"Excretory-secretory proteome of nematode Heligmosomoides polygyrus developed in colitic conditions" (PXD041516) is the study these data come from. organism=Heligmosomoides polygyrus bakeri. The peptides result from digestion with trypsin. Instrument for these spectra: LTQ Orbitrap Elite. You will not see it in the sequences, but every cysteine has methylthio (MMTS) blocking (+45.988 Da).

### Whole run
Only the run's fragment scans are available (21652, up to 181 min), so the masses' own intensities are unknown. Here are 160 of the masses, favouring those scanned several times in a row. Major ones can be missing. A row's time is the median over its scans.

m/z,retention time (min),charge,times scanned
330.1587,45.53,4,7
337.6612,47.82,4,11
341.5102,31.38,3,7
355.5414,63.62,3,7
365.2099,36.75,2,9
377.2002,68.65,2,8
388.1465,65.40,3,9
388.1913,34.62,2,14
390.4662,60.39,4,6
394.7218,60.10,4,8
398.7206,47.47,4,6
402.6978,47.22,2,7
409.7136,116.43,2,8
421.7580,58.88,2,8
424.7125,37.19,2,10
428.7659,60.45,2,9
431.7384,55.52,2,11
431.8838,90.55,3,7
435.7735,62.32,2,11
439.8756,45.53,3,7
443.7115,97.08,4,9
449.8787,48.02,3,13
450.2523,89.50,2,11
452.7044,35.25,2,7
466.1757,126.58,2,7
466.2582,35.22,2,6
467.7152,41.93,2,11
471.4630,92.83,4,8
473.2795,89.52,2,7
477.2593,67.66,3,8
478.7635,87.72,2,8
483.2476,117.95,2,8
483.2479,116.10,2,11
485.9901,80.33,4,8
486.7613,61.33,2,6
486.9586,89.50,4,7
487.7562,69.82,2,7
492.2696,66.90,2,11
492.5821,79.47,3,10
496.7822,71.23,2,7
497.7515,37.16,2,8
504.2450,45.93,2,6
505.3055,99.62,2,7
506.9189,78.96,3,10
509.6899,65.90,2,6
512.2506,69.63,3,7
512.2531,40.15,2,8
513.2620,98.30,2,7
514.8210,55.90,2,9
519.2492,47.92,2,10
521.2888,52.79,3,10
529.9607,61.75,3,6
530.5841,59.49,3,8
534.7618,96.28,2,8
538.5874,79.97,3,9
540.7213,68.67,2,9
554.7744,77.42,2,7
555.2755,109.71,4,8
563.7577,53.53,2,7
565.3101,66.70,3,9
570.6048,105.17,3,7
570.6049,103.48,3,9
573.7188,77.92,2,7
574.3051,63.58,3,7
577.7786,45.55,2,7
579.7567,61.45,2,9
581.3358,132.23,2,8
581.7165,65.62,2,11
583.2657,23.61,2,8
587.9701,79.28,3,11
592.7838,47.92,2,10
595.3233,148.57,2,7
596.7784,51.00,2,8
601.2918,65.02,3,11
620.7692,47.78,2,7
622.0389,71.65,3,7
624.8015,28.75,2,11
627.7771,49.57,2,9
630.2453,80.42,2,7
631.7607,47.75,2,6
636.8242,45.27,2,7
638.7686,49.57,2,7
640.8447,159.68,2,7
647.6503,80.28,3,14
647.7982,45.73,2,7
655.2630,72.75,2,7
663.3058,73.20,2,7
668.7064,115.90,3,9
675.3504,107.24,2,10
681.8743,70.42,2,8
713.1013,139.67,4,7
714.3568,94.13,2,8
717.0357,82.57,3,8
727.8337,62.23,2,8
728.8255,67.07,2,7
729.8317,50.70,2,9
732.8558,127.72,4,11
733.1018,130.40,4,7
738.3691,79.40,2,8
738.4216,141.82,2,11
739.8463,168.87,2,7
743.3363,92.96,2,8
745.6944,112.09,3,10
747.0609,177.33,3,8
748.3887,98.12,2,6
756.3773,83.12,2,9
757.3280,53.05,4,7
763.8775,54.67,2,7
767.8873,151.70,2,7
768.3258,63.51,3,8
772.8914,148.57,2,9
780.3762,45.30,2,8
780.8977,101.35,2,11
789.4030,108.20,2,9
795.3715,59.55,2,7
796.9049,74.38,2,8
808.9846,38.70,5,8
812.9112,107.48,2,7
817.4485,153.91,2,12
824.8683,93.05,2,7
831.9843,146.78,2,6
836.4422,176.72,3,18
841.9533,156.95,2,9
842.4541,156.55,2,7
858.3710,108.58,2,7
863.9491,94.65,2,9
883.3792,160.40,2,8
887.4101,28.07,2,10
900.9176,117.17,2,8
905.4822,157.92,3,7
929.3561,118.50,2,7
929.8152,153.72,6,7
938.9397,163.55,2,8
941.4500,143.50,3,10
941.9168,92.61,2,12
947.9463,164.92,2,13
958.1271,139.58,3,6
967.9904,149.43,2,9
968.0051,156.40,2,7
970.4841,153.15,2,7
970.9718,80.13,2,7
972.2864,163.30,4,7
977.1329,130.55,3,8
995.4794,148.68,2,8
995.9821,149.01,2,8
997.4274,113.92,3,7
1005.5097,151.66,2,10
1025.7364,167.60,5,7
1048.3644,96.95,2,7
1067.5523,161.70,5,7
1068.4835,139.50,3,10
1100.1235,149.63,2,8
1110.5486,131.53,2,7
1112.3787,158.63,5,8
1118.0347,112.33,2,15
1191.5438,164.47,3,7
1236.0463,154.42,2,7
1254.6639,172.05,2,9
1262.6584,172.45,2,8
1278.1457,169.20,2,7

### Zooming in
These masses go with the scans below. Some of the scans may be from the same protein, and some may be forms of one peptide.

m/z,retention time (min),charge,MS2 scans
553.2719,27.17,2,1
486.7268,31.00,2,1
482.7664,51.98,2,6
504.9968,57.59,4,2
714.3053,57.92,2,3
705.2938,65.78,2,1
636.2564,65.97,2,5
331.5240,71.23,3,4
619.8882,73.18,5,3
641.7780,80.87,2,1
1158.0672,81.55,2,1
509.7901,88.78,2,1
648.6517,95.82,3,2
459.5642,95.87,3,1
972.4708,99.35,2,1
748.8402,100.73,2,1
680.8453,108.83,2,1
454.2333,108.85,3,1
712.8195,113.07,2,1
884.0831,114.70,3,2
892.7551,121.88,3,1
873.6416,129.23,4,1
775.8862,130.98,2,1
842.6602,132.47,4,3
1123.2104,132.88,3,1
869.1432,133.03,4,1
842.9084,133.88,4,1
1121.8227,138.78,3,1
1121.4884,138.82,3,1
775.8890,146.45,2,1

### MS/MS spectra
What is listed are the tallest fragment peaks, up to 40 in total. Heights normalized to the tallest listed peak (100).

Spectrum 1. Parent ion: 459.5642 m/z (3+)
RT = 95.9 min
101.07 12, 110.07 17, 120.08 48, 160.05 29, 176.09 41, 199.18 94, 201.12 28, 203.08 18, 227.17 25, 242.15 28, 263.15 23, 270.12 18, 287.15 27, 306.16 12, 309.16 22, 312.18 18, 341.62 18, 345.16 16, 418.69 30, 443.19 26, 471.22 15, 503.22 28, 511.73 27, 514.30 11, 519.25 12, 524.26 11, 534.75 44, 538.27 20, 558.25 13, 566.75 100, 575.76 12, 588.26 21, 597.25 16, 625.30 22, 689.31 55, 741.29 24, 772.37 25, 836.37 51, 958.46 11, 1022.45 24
Peak annotations:
ion	m/z
y2 +HR	312.18
y4 +EM(+15.99)	588.26
y5 2+ +T	345.16
y6 +F	836.37
y6 2+	418.69
y7 +W	1022.45
y7 2+	511.73
y8 2+ +Q	575.76
b2 +LL	227.17
y4-CH4SO	524.26
y5-CH4SO	625.30
y6-CH4SO	772.37
y7-CH4SO	958.46
y7-NH3 2+	503.22
y8-H2O 2+	566.75
a2	199.18
int(LQ)	242.15
imm. Q	101.07
imm. H	110.07
imm. F	120.08
Sequence: LLQWFTEM(+15.99)HR (99%)
Source protein: HTH_48 domain-containing protein (A0A183FYI1)

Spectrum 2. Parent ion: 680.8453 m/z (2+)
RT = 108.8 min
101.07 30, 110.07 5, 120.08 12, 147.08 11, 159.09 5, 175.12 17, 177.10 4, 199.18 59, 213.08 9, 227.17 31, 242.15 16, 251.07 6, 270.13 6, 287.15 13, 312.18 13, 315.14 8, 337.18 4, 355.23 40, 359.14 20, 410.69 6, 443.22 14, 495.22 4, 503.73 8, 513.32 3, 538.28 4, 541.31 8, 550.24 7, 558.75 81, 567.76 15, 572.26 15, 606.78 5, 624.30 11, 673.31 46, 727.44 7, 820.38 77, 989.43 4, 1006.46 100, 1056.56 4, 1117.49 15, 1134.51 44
Relative to scan 1, this peptide measures about 15.99 Da lighter. Shared peaks include that scan's b2 and y2. Shifted by that mass, divided by the ion's charge: scan 1's y4 to 572.26, y6 to 820.38, y6 2+ to 410.69, y7 to 1006.46, y7 2+ to 503.73.
Peak annotations:
ion	m/z
y1 +R	175.12
y2 +H	312.18
y3 +M	443.22
y4 +E	572.26
y5 +T	673.31
y6 +F	820.38
y6 2+	410.69
y7 +W	1006.46
y7 2+	503.73
y8 +Q	1134.51
y8 2+	567.76
y9 2+ +L	624.30
b2 +LL	227.17
b3 +Q	355.23
b4 +W	541.31
y7-NH3	989.43
y7-NH3 2+	495.22
y8-NH3	1117.49
y8-H2O 2+	558.75
a2	199.18
a4	513.32
int(LQ)	242.15
int(QW-CO)	287.15
int(QW)	315.14
imm. Q	101.07
imm. H	110.07
imm. F	120.08
imm. W	159.09
Sequence: LLQWFTEMHR (99%)
Source protein: HTH_48 domain-containing protein (A0A183FYI1)

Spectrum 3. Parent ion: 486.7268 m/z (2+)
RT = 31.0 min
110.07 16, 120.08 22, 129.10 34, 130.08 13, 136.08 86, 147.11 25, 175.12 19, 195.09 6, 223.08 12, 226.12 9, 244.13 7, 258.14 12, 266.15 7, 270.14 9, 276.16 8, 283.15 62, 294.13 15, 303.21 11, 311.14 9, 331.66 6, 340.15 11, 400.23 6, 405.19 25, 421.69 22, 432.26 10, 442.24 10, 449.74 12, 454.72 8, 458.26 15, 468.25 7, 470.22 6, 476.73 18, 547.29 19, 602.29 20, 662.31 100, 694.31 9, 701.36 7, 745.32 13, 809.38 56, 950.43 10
Peak annotations:
ion	m/z
y1 +R	175.12
y2 +K	303.21
y3 +E	432.26
y4 +D	547.29
y5 +D	662.31
y5 2+	331.66
y6 +F	809.38
y6 2+	405.19
b2 +YF	311.14
a2	283.15
int(EK)	258.14
imm. F	120.08
imm. Y	136.08
Sequence: YFDDEKR (99%)
Source protein: Calreticulin (crt, Q0VJ74)

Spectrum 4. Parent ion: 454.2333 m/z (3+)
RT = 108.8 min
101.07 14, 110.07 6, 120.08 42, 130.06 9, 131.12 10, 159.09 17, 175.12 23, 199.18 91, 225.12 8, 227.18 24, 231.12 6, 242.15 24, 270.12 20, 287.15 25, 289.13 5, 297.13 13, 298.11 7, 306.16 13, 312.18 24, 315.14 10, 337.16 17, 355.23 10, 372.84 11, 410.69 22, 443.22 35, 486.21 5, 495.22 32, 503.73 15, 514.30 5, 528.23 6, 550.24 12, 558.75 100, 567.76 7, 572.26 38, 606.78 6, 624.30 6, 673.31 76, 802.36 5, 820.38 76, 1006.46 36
The same neutral mass as scan 2, in a different charge state and at about the same time. Recurring here: scan 2's y4, y5, y6, y6 2+, y7, y7 2+, y8 2+ and y9 2+.
Peak annotations:
ion	m/z
y1 +R	175.12
y2 +H	312.18
y3 +M	443.22
y4 +E	572.26
y5 +T	673.31
y5 2+	337.16
y6 +F	820.38
y6 2+	410.69
y7 +W	1006.46
y7 2+	503.73
y8 2+ +Q	567.76
y9 2+ +L	624.30
b2 +LL	227.18
b3 +Q	355.23
y6-H2O	802.36
y7-NH3 2+	495.22
y8-H2O 2+	558.75
a2	199.18
int(LQ)	242.15
int(QW-CO)	287.15
int(QW)	315.14
imm. Q	101.07
imm. H	110.07
imm. F	120.08
imm. W	159.09
Sequence: LLQWFTEMHR (99%)
Source protein: HTH_48 domain-containing protein (A0A183FYI1)

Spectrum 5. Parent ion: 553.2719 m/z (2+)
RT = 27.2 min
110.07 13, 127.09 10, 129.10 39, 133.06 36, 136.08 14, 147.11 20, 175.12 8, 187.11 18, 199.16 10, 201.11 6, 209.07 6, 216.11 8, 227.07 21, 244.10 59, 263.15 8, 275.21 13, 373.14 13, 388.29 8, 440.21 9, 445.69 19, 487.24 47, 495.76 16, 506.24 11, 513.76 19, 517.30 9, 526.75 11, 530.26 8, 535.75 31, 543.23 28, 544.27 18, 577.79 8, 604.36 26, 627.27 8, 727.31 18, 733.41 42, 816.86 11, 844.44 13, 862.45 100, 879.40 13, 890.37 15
Peak annotations:
ion	m/z
y1 +K	147.11
y2 +K	275.21
y3 +L	388.29
y5 +SE	604.36
y6 +E	733.41
y7 +E	862.45
y8 2+ +Q	495.76
b2 +DQ	244.10
b3 +E	373.14
y7-H2O	844.44
y8-NH3 2+	487.24
precursor-H2O 2+	544.27
Sequence: DQEESELKK (99%)
Source protein: Secreted RxLR effector peptide protein (HPBE_LOCUS8977, A0A183FNB7)

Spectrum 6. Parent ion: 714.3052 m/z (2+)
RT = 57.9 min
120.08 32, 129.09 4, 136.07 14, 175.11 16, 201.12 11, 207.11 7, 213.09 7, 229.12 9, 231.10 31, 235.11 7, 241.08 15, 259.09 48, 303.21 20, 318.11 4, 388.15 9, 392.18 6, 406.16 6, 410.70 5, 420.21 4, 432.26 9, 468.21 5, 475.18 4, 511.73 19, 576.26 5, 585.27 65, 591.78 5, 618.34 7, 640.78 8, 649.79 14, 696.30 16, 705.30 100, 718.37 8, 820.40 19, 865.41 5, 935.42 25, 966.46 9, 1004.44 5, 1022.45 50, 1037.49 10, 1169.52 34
Peak annotations:
ion	m/z
y2 +KR	303.21
y3 +E	432.26
y4 +W	618.34
y6 +DS	820.40
y6 2+	410.70
y7 +D	935.42
y7 2+	468.21
y8 +S	1022.45
y8 2+	511.73
y9 +F	1169.52
y9 2+	585.27
y10 2+ +E	649.79
b2 +EE	259.09
b3 +F	406.16
y8-H2O	1004.44
y9-H2O 2+	576.26
y10-H2O 2+	640.78
b2-H2O	241.08
b3-H2O	388.15
b4-H2O	475.18
a2	231.10
precursor-H2O 2+	705.30
int(FS-CO)	207.11
int(FS)	235.11
imm. F	120.08
Sequence: EEFSDDSWEKR (99%)
Source protein: Calreticulin (crt, Q0VJ74)

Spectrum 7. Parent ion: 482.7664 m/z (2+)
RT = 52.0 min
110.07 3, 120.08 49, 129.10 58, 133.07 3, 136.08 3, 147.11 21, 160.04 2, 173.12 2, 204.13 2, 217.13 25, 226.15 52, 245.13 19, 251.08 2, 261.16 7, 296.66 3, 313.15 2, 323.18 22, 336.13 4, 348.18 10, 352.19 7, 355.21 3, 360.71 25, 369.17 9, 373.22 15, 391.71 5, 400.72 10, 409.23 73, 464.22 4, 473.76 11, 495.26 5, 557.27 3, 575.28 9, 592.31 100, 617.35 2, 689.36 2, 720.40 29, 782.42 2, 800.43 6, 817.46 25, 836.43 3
Peak annotations:
ion	m/z
y1 +K	147.11
y2 +N	261.16
y3 +S	348.18
y4 +F	495.26
y5 +P	592.31
y5 2+	296.66
y6 +K	720.40
y6 2+	360.71
y7 +P	817.46
y7 2+	409.23
b2 +FP	245.13
b3 +K	373.22
b5 +PF	617.35
y1-H2O	129.10
y5-NH3	575.28
y6-NH3 2+	352.19
y7-NH3	800.43
y7-NH3 2+	400.72
b3-H2O	355.21
precursor-H2O 2+	473.76
imm. F	120.08
Sequence: FPKPFSNK (99%)
Source protein: Calreticulin (crt, Q0VJ74)

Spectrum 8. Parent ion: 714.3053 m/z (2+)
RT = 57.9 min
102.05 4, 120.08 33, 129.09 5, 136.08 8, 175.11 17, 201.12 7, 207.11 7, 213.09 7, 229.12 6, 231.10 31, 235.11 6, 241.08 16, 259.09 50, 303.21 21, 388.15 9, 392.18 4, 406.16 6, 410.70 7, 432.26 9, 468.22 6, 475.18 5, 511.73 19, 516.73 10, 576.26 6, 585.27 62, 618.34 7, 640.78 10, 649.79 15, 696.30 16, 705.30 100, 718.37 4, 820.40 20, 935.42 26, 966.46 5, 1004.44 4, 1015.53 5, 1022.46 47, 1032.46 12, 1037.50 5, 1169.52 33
The same precursor as scan 6 and at about the same time. The peaks in common include scan 6's y6 2+, y7, y7 2+, y8, y8 2+, y9, y9 2+ and y10 2+.
Peak annotations:
ion	m/z
y2 +KR	303.21
y3 +E	432.26
y4 +W	618.34
y6 +DS	820.40
y6 2+	410.70
y7 +D	935.42
y7 2+	468.22
y8 +S	1022.46
y8 2+	511.73
y9 +F	1169.52
y9 2+	585.27
y10 2+ +E	649.79
b2 +EE	259.09
b3 +F	406.16
y8-H2O	1004.44
y9-H2O 2+	576.26
y10-H2O 2+	640.78
b2-H2O	241.08
b3-H2O	388.15
b4-H2O	475.18
a1	102.05
a2	231.10
precursor-H2O 2+	705.30
int(FS-CO)	207.11
int(FS)	235.11
imm. F	120.08
Sequence: EEFSDDSWEKR (99%)
Source protein: Calreticulin (crt, Q0VJ74)

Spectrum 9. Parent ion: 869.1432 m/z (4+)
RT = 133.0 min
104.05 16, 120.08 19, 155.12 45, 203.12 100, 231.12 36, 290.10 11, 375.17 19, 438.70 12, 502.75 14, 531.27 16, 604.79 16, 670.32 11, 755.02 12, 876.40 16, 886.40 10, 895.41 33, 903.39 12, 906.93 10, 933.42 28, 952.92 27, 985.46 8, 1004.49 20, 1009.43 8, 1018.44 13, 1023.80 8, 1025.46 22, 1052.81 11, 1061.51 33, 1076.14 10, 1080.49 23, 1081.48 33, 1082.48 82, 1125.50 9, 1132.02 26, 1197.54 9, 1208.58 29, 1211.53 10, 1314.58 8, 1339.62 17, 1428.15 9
Peak annotations:
ion	m/z
y9	1004.49
y9 2+	502.75
y10 +G	1061.51
y10 2+	531.27
y11 +F	1208.58
y11 2+	604.79
y12 +M	1339.62
y12 2+	670.32
y16 2+	906.93
y23 2+	1314.58
y25 2+ +NL	1428.15
y26 3+ +V	985.46
y27 3+ +D	1023.80
y28 3+ +S	1052.81
y30 3+ +MS	1125.50
b2 +VM	231.12
b18 2+	1018.44
b18-H2O 2+	1009.43
a2	203.12
int(SSD)	290.10
int(PYN)	375.17
imm. M	104.05
imm. F	120.08
Sequence: VMSSDVNLEDFHGETPYNVMFGPDICGPTKK (90%)
Source protein: Calreticulin (crt, Q0VJ74)

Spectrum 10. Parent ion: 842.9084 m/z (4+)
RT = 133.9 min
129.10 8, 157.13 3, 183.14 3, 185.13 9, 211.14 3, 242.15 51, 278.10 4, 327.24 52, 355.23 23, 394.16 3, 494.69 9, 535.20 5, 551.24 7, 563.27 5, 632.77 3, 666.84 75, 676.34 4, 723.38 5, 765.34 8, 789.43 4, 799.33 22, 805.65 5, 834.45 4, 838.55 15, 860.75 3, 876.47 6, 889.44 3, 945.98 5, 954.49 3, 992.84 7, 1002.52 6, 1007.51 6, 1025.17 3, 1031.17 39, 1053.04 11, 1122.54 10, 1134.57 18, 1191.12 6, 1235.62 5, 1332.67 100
Peak annotations:
ion	m/z
y15 2+	889.44
y16 2+ +I	945.98
y17 2+ +L	1002.52
y18 2+ +T	1053.04
y19 2+ +Y	1134.57
y20 2+ +L	1191.12
y24 3+	954.49
y25 3+ +D	992.84
y26 3+ +D	1031.17
b2 +CK	278.10
b8 2+	494.69
b9 2+ +L	551.24
b10 2+ +Y	632.77
y1-H2O	129.10
Sequence: CKDDELTHLYTLILRPDN(+0.98)TYEVQIDGEK (45%) or CKDDELTHLYTLILRPDNTYEVQ(+0.98)IDGEK (35%)
Localization is not certain.
Source protein: Calreticulin (crt, Q0VJ74), if the peptide is right

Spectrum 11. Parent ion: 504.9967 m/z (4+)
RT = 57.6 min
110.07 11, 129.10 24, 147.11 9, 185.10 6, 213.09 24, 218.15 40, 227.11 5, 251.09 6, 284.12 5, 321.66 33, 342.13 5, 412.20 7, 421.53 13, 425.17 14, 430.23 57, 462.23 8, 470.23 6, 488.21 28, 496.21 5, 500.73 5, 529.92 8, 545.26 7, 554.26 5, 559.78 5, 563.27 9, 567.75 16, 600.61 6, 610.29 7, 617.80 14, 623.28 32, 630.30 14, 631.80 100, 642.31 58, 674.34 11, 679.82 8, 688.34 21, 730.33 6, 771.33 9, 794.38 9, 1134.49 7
Peak annotations:
ion	m/z
y1 +K	147.11
y2 +A	218.15
y4 +PD	430.23
y5 +D	545.26
y6 +P	642.31
y6 2+	321.66
y10 2+	559.78
y16 3+	630.30
b4	470.23
b6 +WD	771.33
b9 2+ +KPE	563.27
b10 2+ +H	631.80
b10 3+	421.53
b11 2+ +I	688.34
b13 2+ +PD	794.38
b13 3+	529.92
b15 3+ +PD	600.61
y1-H2O	129.10
b9-H2O 2+	554.26
b10-NH3 2+	623.28
b11-NH3 2+	679.82
int(PD)	213.09
int(PDA)	284.12
int(PED)	342.13
int(PDPD)	425.17
int(PDPDA)	496.21
imm. H	110.07
Sequence: KPEDWDKPEHIPDPDAK (99%)
Source protein: Calreticulin (crt, Q0VJ74)

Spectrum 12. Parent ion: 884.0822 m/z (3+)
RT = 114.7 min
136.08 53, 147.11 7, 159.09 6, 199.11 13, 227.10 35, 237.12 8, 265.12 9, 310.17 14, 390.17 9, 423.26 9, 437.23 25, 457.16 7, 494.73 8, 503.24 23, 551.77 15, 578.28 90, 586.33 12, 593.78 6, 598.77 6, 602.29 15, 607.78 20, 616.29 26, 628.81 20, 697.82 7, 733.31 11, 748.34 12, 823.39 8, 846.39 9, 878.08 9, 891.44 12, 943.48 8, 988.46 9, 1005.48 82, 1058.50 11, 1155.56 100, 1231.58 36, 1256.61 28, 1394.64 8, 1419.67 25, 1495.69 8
Peak annotations:
ion	m/z
y1 +K	147.11
y2 +Y	310.17
y3 +L	423.26
y4 +Y	586.33
y7 +DEL	943.48
y8 +D	1058.50
y9 +P	1155.56
y9 2+	578.28
y10 +T	1256.61
y10 2+	628.81
y11 +Y	1419.67
y13 2+ +PE	823.39
b3 +WIH	437.23
b7	891.44
b8 +N	1005.48
b8 2+	503.24
b9 2+ +P	551.77
b10 +E	1231.58
b10 2+	616.29
b11 +Y	1394.64
b11 2+	697.82
b12 +T	1495.69
b12 2+	748.34
b8-NH3	988.46
b8-NH3 2+	494.73
b10-NH3 2+	607.78
precursor-H2O 3+	878.08
int(TP)	199.11
int(PE)	227.10
int(YT-CO)	237.12
int(YT)	265.12
int(PDDE)	457.16
int(PDDELY)	733.31
imm. Y	136.08
imm. W	159.09
Sequence: WIHPEIDNPEYTPDDELYLYK (99%)
Source protein: Calreticulin (crt, Q0VJ74)

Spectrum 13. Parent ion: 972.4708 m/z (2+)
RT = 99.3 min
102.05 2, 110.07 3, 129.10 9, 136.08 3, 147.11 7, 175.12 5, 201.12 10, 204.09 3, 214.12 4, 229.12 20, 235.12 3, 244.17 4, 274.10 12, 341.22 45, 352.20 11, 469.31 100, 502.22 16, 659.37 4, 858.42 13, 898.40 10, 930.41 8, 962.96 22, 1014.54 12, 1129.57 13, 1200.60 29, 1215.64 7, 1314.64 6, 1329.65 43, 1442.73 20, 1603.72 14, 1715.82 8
Peak annotations:
ion	m/z
y1 +K	147.11
y4 +PPK	469.31
y8	1014.54
y9 +D	1129.57
y10 +A	1200.60
y11 +E	1329.65
y12 +I	1442.73
y15 +SGE	1715.82
y15 2+	858.42
b2 +VE	229.12
b5 +SGE	502.22
b9	930.41
y1-H2O	129.10
a2	201.12
int(ESG)	274.10
imm. E	102.05
Sequence: VESGEIEADWDMLPPKK (99%)
Source protein: Calreticulin (crt, Q0VJ74)

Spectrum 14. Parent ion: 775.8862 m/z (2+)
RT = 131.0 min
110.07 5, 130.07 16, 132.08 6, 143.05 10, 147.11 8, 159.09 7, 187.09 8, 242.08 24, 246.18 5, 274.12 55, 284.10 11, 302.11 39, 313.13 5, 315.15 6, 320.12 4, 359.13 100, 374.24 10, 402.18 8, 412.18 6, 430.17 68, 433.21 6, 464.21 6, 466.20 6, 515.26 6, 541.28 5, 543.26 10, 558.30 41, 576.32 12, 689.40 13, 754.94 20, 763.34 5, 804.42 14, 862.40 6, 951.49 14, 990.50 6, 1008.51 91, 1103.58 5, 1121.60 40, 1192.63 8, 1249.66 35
Peak annotations:
ion	m/z
y1 +K	147.11
y2 +V	246.18
y3 +Q	374.24
y4 +W(+15.99)	576.32
y5 +L	689.40
y6 +D	804.42
y7 +F	951.49
y8 +G	1008.51
y9 +I	1121.60
y10 +A	1192.63
y11 +G	1249.66
b2 +DW	302.11
b3 +G	359.13
b4 +A	430.17
b5 +I	543.26
y4-H2O	558.30
y8-H2O	990.50
b2-H2O	284.10
a2	274.12
a4	402.18
a5	515.26
int(WGA)	315.15
int(GFD)	320.12
int(IGFD)	433.21
imm. W	159.09
Sequence: DWGAIGFDLW(+15.99)QVK (90%)
Source protein: Calreticulin (crt, Q0VJ74)

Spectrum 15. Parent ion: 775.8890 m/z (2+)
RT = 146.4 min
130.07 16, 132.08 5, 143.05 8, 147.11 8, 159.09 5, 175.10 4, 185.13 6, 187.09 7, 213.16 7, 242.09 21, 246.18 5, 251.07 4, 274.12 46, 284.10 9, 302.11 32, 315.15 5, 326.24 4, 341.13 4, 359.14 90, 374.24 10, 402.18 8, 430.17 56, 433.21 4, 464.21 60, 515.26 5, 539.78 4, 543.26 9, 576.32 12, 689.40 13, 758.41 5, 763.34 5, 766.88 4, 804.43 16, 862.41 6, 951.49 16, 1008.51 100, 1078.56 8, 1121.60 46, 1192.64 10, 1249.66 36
The same precursor as scan 14, but 15 min later. The peaks in common include scan 14's y4, y5, y6, y7, y8, y9, y10 and y11.
Peak annotations:
ion	m/z
y1 +K	147.11
y2 +V	246.18
y3 +Q	374.24
y4 +W(+15.99)	576.32
y5 +L	689.40
y6 +D	804.43
y7 +F	951.49
y8 +G	1008.51
y9 +I	1121.60
y10 +A	1192.64
y11 +G	1249.66
b2 +DW	302.11
b3 +G	359.14
b4 +A	430.17
b5 +I	543.26
b2-H2O	284.10
b3-H2O	341.13
a2	274.12
a4	402.18
a5	515.26
precursor-H2O 2+	766.88
int(AI)	185.13
int(WGA)	315.15
int(IGFD)	433.21
imm. W	159.09
Sequence: DWGAIGFDLW(+15.99)QVK (90%)
Source protein: Calreticulin (crt, Q0VJ74)

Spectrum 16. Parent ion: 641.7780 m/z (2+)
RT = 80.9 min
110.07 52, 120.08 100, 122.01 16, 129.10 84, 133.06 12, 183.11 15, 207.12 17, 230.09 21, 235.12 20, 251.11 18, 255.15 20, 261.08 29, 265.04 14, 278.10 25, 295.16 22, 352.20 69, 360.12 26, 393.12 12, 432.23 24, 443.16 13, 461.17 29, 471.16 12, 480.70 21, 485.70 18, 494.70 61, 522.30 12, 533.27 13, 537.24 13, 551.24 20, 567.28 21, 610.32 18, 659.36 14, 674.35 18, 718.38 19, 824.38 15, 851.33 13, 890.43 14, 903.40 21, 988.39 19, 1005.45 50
Peak annotations:
ion	m/z
y2 +LY	295.16
y3 +H	432.23
y4 +T	533.27
y7 +DEL	890.43
y8 +D	1005.45
y9 2+ +K	567.28
b2 +CK	278.10
b3 +D	393.12
b7	851.33
b8 +H	988.39
b8 2+	494.70
b9 2+ +L	551.24
b8-H2O 2+	485.70
a1	122.01
int(LTH)	352.20
imm. H	110.07
Sequence: CKDDELTHLY (99%)
Source protein: Calreticulin (crt, Q0VJ74)

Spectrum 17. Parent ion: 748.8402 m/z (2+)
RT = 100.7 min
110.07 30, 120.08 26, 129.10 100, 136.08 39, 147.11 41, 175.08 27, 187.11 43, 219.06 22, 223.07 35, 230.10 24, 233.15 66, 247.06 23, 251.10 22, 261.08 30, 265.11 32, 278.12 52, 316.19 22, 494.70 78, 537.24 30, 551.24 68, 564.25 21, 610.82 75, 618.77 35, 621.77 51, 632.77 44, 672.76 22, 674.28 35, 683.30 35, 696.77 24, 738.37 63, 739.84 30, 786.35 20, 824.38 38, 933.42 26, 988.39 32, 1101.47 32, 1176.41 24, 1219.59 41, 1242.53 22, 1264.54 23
Compared with scan 16, this peptide measures about 214.12 Da heavier. Shared peaks include scan 16's b8, b8 2+ and b9 2+. Shifted by that mass: that scan's y8 to 1219.59 (y10 here).
Peak annotations:
ion	m/z
y10	1219.59
b8	988.39
b8 2+	494.70
b9 +L	1101.47
b9 2+	551.24
b10 +Y	1264.54
b10 2+	632.77
b11 2+ +T	683.30
precursor-H2O 2+	739.84
imm. H	110.07
imm. Y	136.08
Sequence: CKDDELTHLYTL (80%)
Source protein: Calreticulin (crt, Q0VJ74), if the peptide is right

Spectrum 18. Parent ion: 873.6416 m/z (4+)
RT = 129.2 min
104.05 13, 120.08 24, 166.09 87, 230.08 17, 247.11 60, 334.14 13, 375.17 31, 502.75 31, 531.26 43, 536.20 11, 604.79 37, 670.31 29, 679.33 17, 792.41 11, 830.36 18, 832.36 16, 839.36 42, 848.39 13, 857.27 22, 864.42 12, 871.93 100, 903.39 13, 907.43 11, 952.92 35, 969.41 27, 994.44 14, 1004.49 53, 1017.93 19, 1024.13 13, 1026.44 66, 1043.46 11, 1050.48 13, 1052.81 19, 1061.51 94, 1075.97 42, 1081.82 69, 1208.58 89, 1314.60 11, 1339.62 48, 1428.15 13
Peak annotations:
ion	m/z
y6	679.33
y7 +I	792.41
y9 +PD	1004.49
y9 2+	502.75
y10 +G	1061.51
y10 2+	531.26
y11 +F	1208.58
y11 2+	604.79
y12 +M	1339.62
y12 2+	670.31
y19 2+	1050.48
y25 2+	1428.15
y28 3+ +SDV	1052.81
y29 3+ +S	1081.82
b2 +VM(+15.99)	247.11
b3 +S	334.14
b5 +SD	536.20
b15 2+	839.36
b17 2+ +PY	969.41
b18 2+ +N	1026.44
b19 2+ +V	1075.97
b15-H2O 2+	830.36
b18-NH3 2+	1017.93
int(PYN)	375.17
imm. M	104.05
imm. F	120.08
Sequence: VM(+15.99)SSDVNLEDFHGETPYNVMFGPDICGPTKK picked at isotope +2 (99%)
Source protein: Calreticulin (crt, Q0VJ74)

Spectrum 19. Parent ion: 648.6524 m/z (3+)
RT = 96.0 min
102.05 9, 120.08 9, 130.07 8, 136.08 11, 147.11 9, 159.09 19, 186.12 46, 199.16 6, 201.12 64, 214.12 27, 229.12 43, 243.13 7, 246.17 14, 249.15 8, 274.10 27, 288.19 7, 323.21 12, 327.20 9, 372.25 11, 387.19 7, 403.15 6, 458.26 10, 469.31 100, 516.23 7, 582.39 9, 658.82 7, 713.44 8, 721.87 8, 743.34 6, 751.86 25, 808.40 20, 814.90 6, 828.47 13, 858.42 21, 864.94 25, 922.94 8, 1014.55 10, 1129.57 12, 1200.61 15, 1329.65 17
The same neutral mass as scan 13, in a different charge state, but 3 min earlier. The peaks in common include scan 13's b2, y4, y8, y9, y10, y11 and y15 2+.
Peak annotations:
ion	m/z
y4	469.31
y5 +L	582.39
y6 +M	713.44
y7 +D	828.47
y8 +W	1014.55
y9 +D	1129.57
y10 +A	1200.61
y11 +E	1329.65
y12 2+ +I	721.87
y14 2+ +GE	814.90
y15 2+ +S	858.42
y16 2+ +E	922.94
b2 +VE	229.12
a2	201.12
int(EI)	243.13
int(ESG)	274.10
int(PPK)	323.21
int(SGEI)	387.19
int(ESGE)	403.15
imm. E	102.05
imm. W	159.09
Sequence: VESGEIEADWDMLPPKK (99%)
Source protein: Calreticulin (crt, Q0VJ74)

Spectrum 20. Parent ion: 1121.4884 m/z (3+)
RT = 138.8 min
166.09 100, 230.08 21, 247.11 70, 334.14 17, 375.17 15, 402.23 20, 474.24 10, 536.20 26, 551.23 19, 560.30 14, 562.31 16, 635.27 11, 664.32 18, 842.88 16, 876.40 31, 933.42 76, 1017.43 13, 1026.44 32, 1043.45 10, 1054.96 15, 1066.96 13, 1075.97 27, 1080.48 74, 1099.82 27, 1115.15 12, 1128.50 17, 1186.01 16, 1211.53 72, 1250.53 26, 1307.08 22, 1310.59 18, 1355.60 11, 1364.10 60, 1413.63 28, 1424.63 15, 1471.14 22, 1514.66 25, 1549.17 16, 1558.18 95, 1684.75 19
Peak annotations:
ion	m/z
y5	551.23
y6 +I	664.32
y8 +PD	876.40
y9 +G	933.42
y10 +F	1080.48
y11 +M	1211.53
y12 +V	1310.59
y13 +N	1424.63
y15 +PY	1684.75
y15 2+	842.88
y19 2+	1054.96
y20 2+ +F	1128.50
y21 2+ +D	1186.01
y22 2+ +E	1250.53
y23 2+ +L	1307.08
y24 2+ +N	1364.10
y25 2+ +V	1413.63
y26 2+ +D	1471.14
y27 2+ +S	1514.66
y28 2+ +S	1558.18
b2 +VM(+15.99)	247.11
b3 +S	334.14
b5 +SD	536.20
b6 +V	635.27
b18 2+	1026.44
b19 2+ +V	1075.97
y24-NH3 2+	1355.60
y28-H2O 2+	1549.17
b18-H2O 2+	1017.43
b19-H2O 2+	1066.96
precursor-CH4SO 3+	1099.82
precursor-H2O 3+	1115.15
int(PYN)	375.17
int(PYNV)	474.24
Sequence: VM(+15.99)SSDVNLEDFHGETPYNVMFGPDICGPTK picked at isotope +1 (99%)
Source protein: Calreticulin (crt, Q0VJ74)

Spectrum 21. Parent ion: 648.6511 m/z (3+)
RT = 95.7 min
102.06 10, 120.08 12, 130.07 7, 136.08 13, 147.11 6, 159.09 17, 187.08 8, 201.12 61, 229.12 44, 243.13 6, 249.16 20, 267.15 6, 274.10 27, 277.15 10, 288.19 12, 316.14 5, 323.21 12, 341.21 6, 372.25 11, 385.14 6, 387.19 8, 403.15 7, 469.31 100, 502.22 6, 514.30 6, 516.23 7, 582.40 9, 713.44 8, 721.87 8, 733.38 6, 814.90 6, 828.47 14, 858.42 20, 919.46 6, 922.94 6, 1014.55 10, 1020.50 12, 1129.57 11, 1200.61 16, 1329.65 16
The same precursor as scan 19 and at about the same time. Recurring here: that scan's y8, y9, y10, y11, y12 2+, y14 2+, y15 2+ and y16 2+.
Peak annotations:
ion	m/z
y1 +K	147.11
y4 +PPK	469.31
y5 +L	582.40
y6 +M	713.44
y7 +D	828.47
y8 +W	1014.55
y9 +D	1129.57
y10 +A	1200.61
y11 +E	1329.65
y12 2+ +I	721.87
y14 2+ +GE	814.90
y15 2+ +S	858.42
y16 2+ +E	922.94
b2 +VE	229.12
b5 +SGE	502.22
a2	201.12
int(EI)	243.13
int(ESG)	274.10
int(PPK)	323.21
int(SGEI)	387.19
int(ESGE)	403.15
imm. E	102.06
imm. W	159.09
Sequence: VESGEIEADWDMLPPKK (99%)
Source protein: Calreticulin (crt, Q0VJ74)

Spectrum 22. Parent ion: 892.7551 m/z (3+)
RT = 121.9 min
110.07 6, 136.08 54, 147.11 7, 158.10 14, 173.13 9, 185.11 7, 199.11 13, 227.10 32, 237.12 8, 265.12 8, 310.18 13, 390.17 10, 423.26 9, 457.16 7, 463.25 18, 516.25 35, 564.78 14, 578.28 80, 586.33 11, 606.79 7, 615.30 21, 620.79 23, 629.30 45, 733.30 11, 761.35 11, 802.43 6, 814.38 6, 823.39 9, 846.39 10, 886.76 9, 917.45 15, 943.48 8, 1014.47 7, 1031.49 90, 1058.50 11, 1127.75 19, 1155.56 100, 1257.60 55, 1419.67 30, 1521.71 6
Relative to scan 12, this peptide measures about 26.02 Da heavier. Shared peaks include that scan's y3, y4, y7, y8, y9, y9 2+, y11 and y13 2+. Shifted by that mass, divided by the ion's charge: that scan's b3 to 463.25, b7 to 917.45, b8 to 1031.49, b8 2+ to 516.25, b9 2+ to 564.78.
Peak annotations:
ion	m/z
y1 +K	147.11
y2 +Y	310.18
y3 +L	423.26
y4 +Y	586.33
y7 +DEL	943.48
y8 +D	1058.50
y9 +P	1155.56
y9 2+	578.28
y11 +YT	1419.67
y13 2+ +PE	823.39
b3 +(+26.02)-WIH	463.25
b6 +PEI	802.43
b7 +D	917.45
b8 +N	1031.49
b8 2+	516.25
b9 2+ +P	564.78
b10 +E	1257.60
b10 2+	629.30
b12 +YT	1521.71
b12 2+	761.35
y13-H2O 2+	814.38
b8-NH3	1014.47
b10-NH3 2+	620.79
a1	185.11
precursor-H2O 3+	886.76
int(TP)	199.11
int(PE)	227.10
int(YT-CO)	237.12
int(YT)	265.12
int(PEY)	390.17
int(PDDE)	457.16
int(PDDELY)	733.30
imm. H	110.07
imm. Y	136.08
Sequence: (+26.02)-WIHPEIDNPEYTPDDELYLYK (70%)
Source protein: Calreticulin (crt, Q0VJ74), if the peptide is right

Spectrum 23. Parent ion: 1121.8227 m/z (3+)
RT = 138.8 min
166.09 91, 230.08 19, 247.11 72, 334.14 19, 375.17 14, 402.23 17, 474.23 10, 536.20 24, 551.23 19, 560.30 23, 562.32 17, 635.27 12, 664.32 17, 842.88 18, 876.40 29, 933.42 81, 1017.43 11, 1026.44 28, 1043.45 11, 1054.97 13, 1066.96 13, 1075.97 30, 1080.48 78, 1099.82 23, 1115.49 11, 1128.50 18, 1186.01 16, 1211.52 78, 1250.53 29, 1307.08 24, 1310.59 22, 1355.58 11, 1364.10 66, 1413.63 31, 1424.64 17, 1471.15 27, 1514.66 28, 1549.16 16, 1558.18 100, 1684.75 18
Peak annotations:
ion	m/z
y5	551.23
y6 +I	664.32
y8 +PD	876.40
y9 +G	933.42
y10 +F	1080.48
y11 +M	1211.52
y12 +V	1310.59
y13 +N	1424.64
y15 +PY	1684.75
y15 2+	842.88
y19 2+	1054.97
y20 2+ +F	1128.50
y21 2+ +D	1186.01
y22 2+ +E	1250.53
y23 2+ +L	1307.08
y24 2+ +N	1364.10
y25 2+ +V	1413.63
y26 2+ +D	1471.15
y27 2+ +S	1514.66
y28 2+ +S	1558.18
b2 +VM(+15.99)	247.11
b3 +S	334.14
b5 +SD	536.20
b6 +V	635.27
b18 2+	1026.44
b19 2+ +V	1075.97
y24-NH3 2+	1355.58
b18-H2O 2+	1017.43
b19-H2O 2+	1066.96
precursor-CH4SO 3+	1099.82
precursor-NH3 3+	1115.49
int(PYN)	375.17
int(PYNV)	474.23
Sequence: VM(+15.99)SSDVNLEDFHGETPYNVMFGPDICGPTK picked at isotope +2 (99%)
Source protein: Calreticulin (crt, Q0VJ74)

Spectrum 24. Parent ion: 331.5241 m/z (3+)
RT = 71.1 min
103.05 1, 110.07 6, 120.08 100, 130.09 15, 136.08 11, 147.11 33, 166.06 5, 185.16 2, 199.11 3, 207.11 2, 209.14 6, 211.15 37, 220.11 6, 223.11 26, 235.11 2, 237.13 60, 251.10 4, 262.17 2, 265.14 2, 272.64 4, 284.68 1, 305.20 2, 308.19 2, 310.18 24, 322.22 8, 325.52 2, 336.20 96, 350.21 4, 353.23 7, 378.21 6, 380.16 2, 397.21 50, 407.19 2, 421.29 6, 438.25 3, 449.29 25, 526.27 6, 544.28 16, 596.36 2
Peak annotations:
ion	m/z
y1 +K	147.11
y2 +Y	310.18
y3 +S	397.21
y3 2+	199.11
y4 +F	544.28
y4 2+	272.64
b2 +VH	237.13
b3 +V	336.20
b4 +I	449.29
b5 +F	596.36
y1-NH3	130.09
y4-H2O	526.27
y7-H2O 2+	438.25
a2	209.14
a4	421.29
precursor-H2O 3+	325.52
int(FS-CO)	207.11
int(FS)	235.11
imm. H	110.07
imm. F	120.08
imm. Y	136.08
Sequence: VHVIFSYK (99%)
Source protein: Calreticulin (crt, Q0VJ74)

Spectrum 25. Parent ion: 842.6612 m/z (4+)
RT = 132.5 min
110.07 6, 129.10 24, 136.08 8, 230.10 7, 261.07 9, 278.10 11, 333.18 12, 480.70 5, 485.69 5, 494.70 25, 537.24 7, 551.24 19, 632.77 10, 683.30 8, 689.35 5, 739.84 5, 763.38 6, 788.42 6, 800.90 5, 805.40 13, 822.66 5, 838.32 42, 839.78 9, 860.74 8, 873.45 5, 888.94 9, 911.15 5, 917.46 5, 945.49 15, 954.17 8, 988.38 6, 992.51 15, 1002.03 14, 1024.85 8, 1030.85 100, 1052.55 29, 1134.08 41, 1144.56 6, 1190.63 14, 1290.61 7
Against scan 16, the neutral mass is about 2085.07 Da heavier. The peaks in common include scan 16's b2, b8, b8 2+ and b9 2+.
Peak annotations:
ion	m/z
y3 +GEK	333.18
y6 +QID	689.35
y7 +V	788.42
y8 +E	917.46
y15 2+	888.94
y16 2+ +I	945.49
y17 2+ +L	1002.03
y18 2+ +T	1052.55
y19 2+ +Y	1134.08
y20 2+ +L	1190.63
y21 3+ +H	839.78
y22 3+ +T	873.45
y23 3+ +L	911.15
y24 3+ +E	954.17
y25 3+ +D	992.51
y26 3+ +D	1030.85
b2 +CK	278.10
b8	988.38
b8 2+	494.70
b9 2+ +L	551.24
b10 2+ +Y	632.77
b11 2+ +T	683.30
b12 2+ +L	739.84
b19 2+	1144.56
b19 3+	763.38
b21 2+ +YE	1290.61
b21 3+	860.74
y1-H2O	129.10
b2-NH3	261.07
b8-H2O 2+	485.69
imm. H	110.07
imm. Y	136.08
Sequence: CKDDELTHLYTLILRPDNTYEVQIDGEK (99%)
Source protein: Calreticulin (crt, Q0VJ74)

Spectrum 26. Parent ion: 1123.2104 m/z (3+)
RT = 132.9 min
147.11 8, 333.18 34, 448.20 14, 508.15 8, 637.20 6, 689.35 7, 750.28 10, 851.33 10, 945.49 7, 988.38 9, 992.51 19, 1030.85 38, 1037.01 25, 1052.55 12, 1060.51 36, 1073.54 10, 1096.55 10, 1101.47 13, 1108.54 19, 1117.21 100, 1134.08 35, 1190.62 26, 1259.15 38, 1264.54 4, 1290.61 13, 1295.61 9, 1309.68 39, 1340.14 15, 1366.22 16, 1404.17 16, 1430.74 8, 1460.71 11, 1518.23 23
The same neutral mass as scan 25, at another charge and at about the same time. Recurring here: scan 25's y3, y6, y16 2+, y18 2+, y19 2+, y20 2+, y25 3+ and y26 3+.
Peak annotations:
ion	m/z
y1 +K	147.11
y3 +GE	333.18
y4 +D	448.20
y6 +QI	689.35
y11	1295.61
y16 2+	945.49
y18 2+ +TL	1052.55
y19 2+ +Y	1134.08
y20 2+ +L	1190.62
y21 2+ +H	1259.15
y22 2+ +T	1309.68
y23 2+ +L	1366.22
y24 2+ +E	1430.74
y25 3+ +D	992.51
y26 3+ +D	1030.85
y27 3+ +K	1073.54
b4	508.15
b5 +E	637.20
b6 +L	750.28
b7 +T	851.33
b8 +H	988.38
b9 +L	1101.47
b10 +Y	1264.54
b17 2+	1037.01
b21 2+	1290.61
b22 2+ +V	1340.14
b23 2+ +Q	1404.17
b24 2+ +I	1460.71
b25 2+ +D	1518.23
precursor-H2O 3+	1117.21
Sequence: CKDDELTHLYTLILRPDNTYEVQIDGEK (99%)
Source protein: Calreticulin (crt, Q0VJ74)

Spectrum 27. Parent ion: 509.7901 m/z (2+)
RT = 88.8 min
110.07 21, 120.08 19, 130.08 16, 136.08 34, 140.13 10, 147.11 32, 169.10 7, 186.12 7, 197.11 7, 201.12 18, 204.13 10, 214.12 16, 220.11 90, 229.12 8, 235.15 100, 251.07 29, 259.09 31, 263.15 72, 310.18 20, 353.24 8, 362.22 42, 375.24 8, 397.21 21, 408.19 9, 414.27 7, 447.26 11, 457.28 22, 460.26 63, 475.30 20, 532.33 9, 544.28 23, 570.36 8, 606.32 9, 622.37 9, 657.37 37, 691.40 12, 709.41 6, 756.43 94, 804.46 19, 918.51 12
Relative to scan 24, this peptide measures about 26.02 Da heavier. The peaks in common include that scan's y1, y2, y3 and y4. Moved by the same mass: that scan's b2 to 263.15, b3 to 362.22, b4 to 475.30, b5 to 622.37.
Peak annotations:
ion	m/z
y1 +K	147.11
y2 +Y	310.18
y3 +S	397.21
y4 +F	544.28
y5 +I	657.37
y6 +V	756.43
b2 +(+26.02)-VH	263.15
b3 +V	362.22
b4 +I	475.30
b5 +F	622.37
b6 +S	709.41
y1-NH3	130.08
b6-H2O	691.40
a2	235.15
int(VIFS)	447.26
imm. H	110.07
imm. F	120.08
imm. Y	136.08
Sequence: (+26.02)-VHVIFSYK (65%)
Source protein: Calreticulin (crt, Q0VJ74), if the peptide is right

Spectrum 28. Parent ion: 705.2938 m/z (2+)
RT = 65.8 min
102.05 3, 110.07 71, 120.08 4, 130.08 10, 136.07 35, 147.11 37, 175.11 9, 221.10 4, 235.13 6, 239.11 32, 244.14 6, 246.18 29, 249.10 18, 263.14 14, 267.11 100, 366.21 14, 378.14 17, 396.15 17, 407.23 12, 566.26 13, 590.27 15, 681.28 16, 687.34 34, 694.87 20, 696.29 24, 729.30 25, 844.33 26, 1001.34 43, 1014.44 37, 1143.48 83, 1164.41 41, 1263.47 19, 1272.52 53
Peak annotations:
ion	m/z
y1 +K	147.11
y2 +V	246.18
y7	729.30
y8 +D	844.33
y10 +GI	1014.44
y11 +Q(+0.98)	1143.48
y12 +E	1272.52
b2 +HE	267.11
b3 +Q(+0.98)	396.15
b5 +GI	566.26
b6 +D	681.28
b10	1001.34
b11 +Y	1164.41
b12 +V	1263.47
b2-H2O	249.10
b3-H2O	378.14
a2	239.11
precursor-H2O 2+	696.29
int(YV)	263.14
imm. E	102.05
imm. H	110.07
imm. Y	136.07
Sequence: HEQ(+0.98)GIDCGGGYVK (99%)
Source protein: Calreticulin (crt, Q0VJ74)

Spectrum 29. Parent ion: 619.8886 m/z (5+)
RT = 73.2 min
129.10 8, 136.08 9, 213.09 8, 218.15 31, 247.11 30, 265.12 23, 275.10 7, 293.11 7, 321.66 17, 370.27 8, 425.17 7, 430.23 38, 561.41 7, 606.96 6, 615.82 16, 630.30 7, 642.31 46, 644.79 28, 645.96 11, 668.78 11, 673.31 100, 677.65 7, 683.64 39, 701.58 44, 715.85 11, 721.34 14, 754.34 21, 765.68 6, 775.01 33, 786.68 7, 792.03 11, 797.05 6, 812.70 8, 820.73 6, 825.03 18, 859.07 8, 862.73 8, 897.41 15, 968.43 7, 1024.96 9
Against scan 11, this peptide measures about 1078.45 Da heavier. Recurring here: scan 11's y2, y4, y6, y6 2+ and y16 3+.
Peak annotations:
ion	m/z
y2 +AK	218.15
y4 +PD	430.23
y6 +PD	642.31
y6 2+	321.66
y16 3+	630.30
y20 3+	797.05
y21 3+ +A	820.73
y22 3+ +D	859.07
y23 3+ +D	897.41
b2 +EY	293.11
y1-H2O	129.10
b2-H2O	275.10
a2	265.12
int(PDPD)	425.17
imm. Y	136.08
Sequence: EYIDDAEDKKPEDWDKPEHIPDPDAK (90%)
Source protein: Calreticulin (crt, Q0VJ74)

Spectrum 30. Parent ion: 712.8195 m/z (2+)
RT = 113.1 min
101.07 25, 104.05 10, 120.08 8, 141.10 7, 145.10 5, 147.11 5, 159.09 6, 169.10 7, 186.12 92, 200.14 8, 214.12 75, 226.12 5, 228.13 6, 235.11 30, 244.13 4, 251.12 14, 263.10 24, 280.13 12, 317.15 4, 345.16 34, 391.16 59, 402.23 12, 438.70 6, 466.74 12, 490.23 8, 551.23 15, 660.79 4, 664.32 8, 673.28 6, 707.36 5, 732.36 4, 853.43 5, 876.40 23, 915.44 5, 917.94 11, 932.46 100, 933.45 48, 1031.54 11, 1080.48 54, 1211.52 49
Peak annotations:
ion	m/z
y1 +K	147.11
y4 +GPT	402.23
y5 +C	551.23
y6 +I	664.32
y8 +PD	876.40
y8 2+	438.70
y10 +FG	1080.48
y11 +M	1211.52
b2 +NV	214.12
a2	186.12
imm. M	104.05
imm. F	120.08
Sequence: NVMFGPDICGPTK (99%)
Source protein: Calreticulin (crt, Q0VJ74)

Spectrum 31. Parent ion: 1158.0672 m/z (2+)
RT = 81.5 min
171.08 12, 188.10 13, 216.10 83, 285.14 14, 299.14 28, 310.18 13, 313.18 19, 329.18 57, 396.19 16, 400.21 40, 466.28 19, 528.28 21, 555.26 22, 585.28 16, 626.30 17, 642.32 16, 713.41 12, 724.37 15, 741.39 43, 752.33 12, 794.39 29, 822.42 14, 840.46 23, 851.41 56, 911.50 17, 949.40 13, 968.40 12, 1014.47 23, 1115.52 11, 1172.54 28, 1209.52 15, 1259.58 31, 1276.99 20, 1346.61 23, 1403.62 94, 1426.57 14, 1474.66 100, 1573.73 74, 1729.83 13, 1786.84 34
Peak annotations:
ion	m/z
y2 +YK	310.18
y4 +NM	555.26
y5 +A	626.30
y7 +PA	794.39
y8 +G	851.41
y9 +Y	1014.47
y10 +T	1115.52
y11 +G	1172.54
y12 +S	1259.58
y13 +S	1346.61
y14 +G	1403.62
y15 +A	1474.66
y16 +V	1573.73
y18 +GV	1729.83
y19 +G	1786.84
b2 +SQ	216.10
b3 +I	329.18
b4 +A	400.21
b5 +Q	528.28
b7 +GG	642.32
b8 +V	741.39
b9 +V	840.46
b10 +A	911.50
b8-NH3	724.37
a2	188.10
Sequence: SQIAQGGVVAGSSGTYGPAANMYK picked at isotope +1 (99%)
Source protein: Venom allergen/ancylostoma secreted protein-like 17 (G4XWY5)

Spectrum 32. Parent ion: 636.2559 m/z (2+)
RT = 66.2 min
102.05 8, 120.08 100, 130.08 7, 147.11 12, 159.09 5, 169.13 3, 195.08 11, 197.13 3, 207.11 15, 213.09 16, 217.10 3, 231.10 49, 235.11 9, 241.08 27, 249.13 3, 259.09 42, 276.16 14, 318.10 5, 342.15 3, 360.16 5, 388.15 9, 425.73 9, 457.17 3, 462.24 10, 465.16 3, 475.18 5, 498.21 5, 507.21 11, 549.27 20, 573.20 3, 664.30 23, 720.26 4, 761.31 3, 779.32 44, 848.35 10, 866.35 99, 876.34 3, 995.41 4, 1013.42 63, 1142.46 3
Relative to scan 6, this peptide measures about 156.10 Da lighter. Recurring here: that scan's b2. Moved by the same mass: that scan's y2 to 147.11 (y1 here), y3 to 276.16 (y2 here), y4 to 462.24 (y3 here), y6 to 664.30 (y5 here), y7 to 779.32 (y6 here).
Peak annotations:
ion	m/z
y1 +K	147.11
y2 +E	276.16
y3 +W	462.24
y4 +S	549.27
y5 +D	664.30
y6 +D	779.32
y7 +S	866.35
y8 +F	1013.42
y8 2+	507.21
y9 +E	1142.46
b2 +EE	259.09
y6-H2O	761.31
y7-H2O	848.35
y8-H2O	995.41
y8-H2O 2+	498.21
b2-H2O	241.08
b3-H2O	388.15
b4-H2O	475.18
a1	102.05
a2	231.10
int(FS-CO)	207.11
int(FS-H2O)	217.10
int(FS)	235.11
int(FSDD)	465.16
imm. F	120.08
imm. W	159.09
Sequence: EEFSDDSWEK (99%)
Source protein: Calreticulin (crt, Q0VJ74)

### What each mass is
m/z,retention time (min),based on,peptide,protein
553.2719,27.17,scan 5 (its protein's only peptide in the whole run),DQEESELKK,Secreted RxLR effector peptide protein (A0A183FNB7) (rests on one peptide)
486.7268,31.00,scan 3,YFDDEKR,crt
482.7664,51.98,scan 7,FPKPFSNK,crt
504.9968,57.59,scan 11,KPEDWDKPEHIPDPDAK,crt
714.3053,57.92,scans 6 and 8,EEFSDDSWEKR,crt
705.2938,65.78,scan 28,HEQ(+0.98)GIDCGGGYVK,crt
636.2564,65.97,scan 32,EEFSDDSWEK,crt
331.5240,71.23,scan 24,VHVIFSYK,crt
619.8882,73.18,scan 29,EYIDDAEDKKPEDWDKPEHIPDPDAK,crt
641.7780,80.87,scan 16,CKDDELTHLY,crt
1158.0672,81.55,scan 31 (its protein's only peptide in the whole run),SQIAQGGVVAGSSGTYGPAANMYK picked at isotope +1,Venom allergen/ancylostoma secreted protein-like 17 (G4XWY5) (rests on one peptide)
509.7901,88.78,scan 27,(+26.02)-VHVIFSYK (uncertain),"crt, if the peptide is right"
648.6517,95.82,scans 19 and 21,VESGEIEADWDMLPPKK,crt
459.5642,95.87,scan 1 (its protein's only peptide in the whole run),LLQWFTEM(+15.99)HR,HTH_48 domain-containing protein (A0A183FYI1) (rests on one peptide)
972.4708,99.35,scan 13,VESGEIEADWDMLPPKK,crt
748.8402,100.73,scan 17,CKDDELTHLYTL (uncertain),"crt, if the peptide is right"
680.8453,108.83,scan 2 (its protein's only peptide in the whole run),LLQWFTEMHR,HTH_48 domain-containing protein (A0A183FYI1) (rests on one peptide)
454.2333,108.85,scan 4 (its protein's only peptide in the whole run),LLQWFTEMHR,HTH_48 domain-containing protein (A0A183FYI1) (rests on one peptide)
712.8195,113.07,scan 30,NVMFGPDICGPTK,crt
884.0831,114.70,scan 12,WIHPEIDNPEYTPDDELYLYK,crt
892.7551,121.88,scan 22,(+26.02)-WIHPEIDNPEYTPDDELYLYK (uncertain),"crt, if the peptide is right"
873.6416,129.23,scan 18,VM(+15.99)SSDVNLEDFHGETPYNVMFGPDICGPTKK picked at isotope +2,crt
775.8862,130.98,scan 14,DWGAIGFDLW(+15.99)QVK,crt
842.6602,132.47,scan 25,CKDDELTHLYTLILRPDNTYEVQIDGEK,crt
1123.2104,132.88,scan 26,CKDDELTHLYTLILRPDNTYEVQIDGEK,crt
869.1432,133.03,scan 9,VMSSDVNLEDFHGETPYNVMFGPDICGPTKK,crt
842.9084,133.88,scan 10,CKDDELTHLYTLILRPDN(+0.98)TYEVQIDGEK (only a guess),"crt, if the peptide is right"
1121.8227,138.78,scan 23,VM(+15.99)SSDVNLEDFHGETPYNVMFGPDICGPTK picked at isotope +2,crt
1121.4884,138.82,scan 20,VM(+15.99)SSDVNLEDFHGETPYNVMFGPDICGPTK picked at isotope +1,crt
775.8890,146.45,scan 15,DWGAIGFDLW(+15.99)QVK,crt

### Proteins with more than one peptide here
- Scans 3, 6, 7, 8, 9, 11, 12, 13, 14, 15, 16, 18, 19, 20, 21, 23, 24, 25, 26, 28, 29, 30 and 32: 16 peptides of Calreticulin (crt, Q0VJ74). These scans cover residues 22-32, 52-58, 77-84, 96-147, 159-203, 219-244 and 285-318 of its 403 residues. Scans 10, 17, 22 and 27 may belong here too.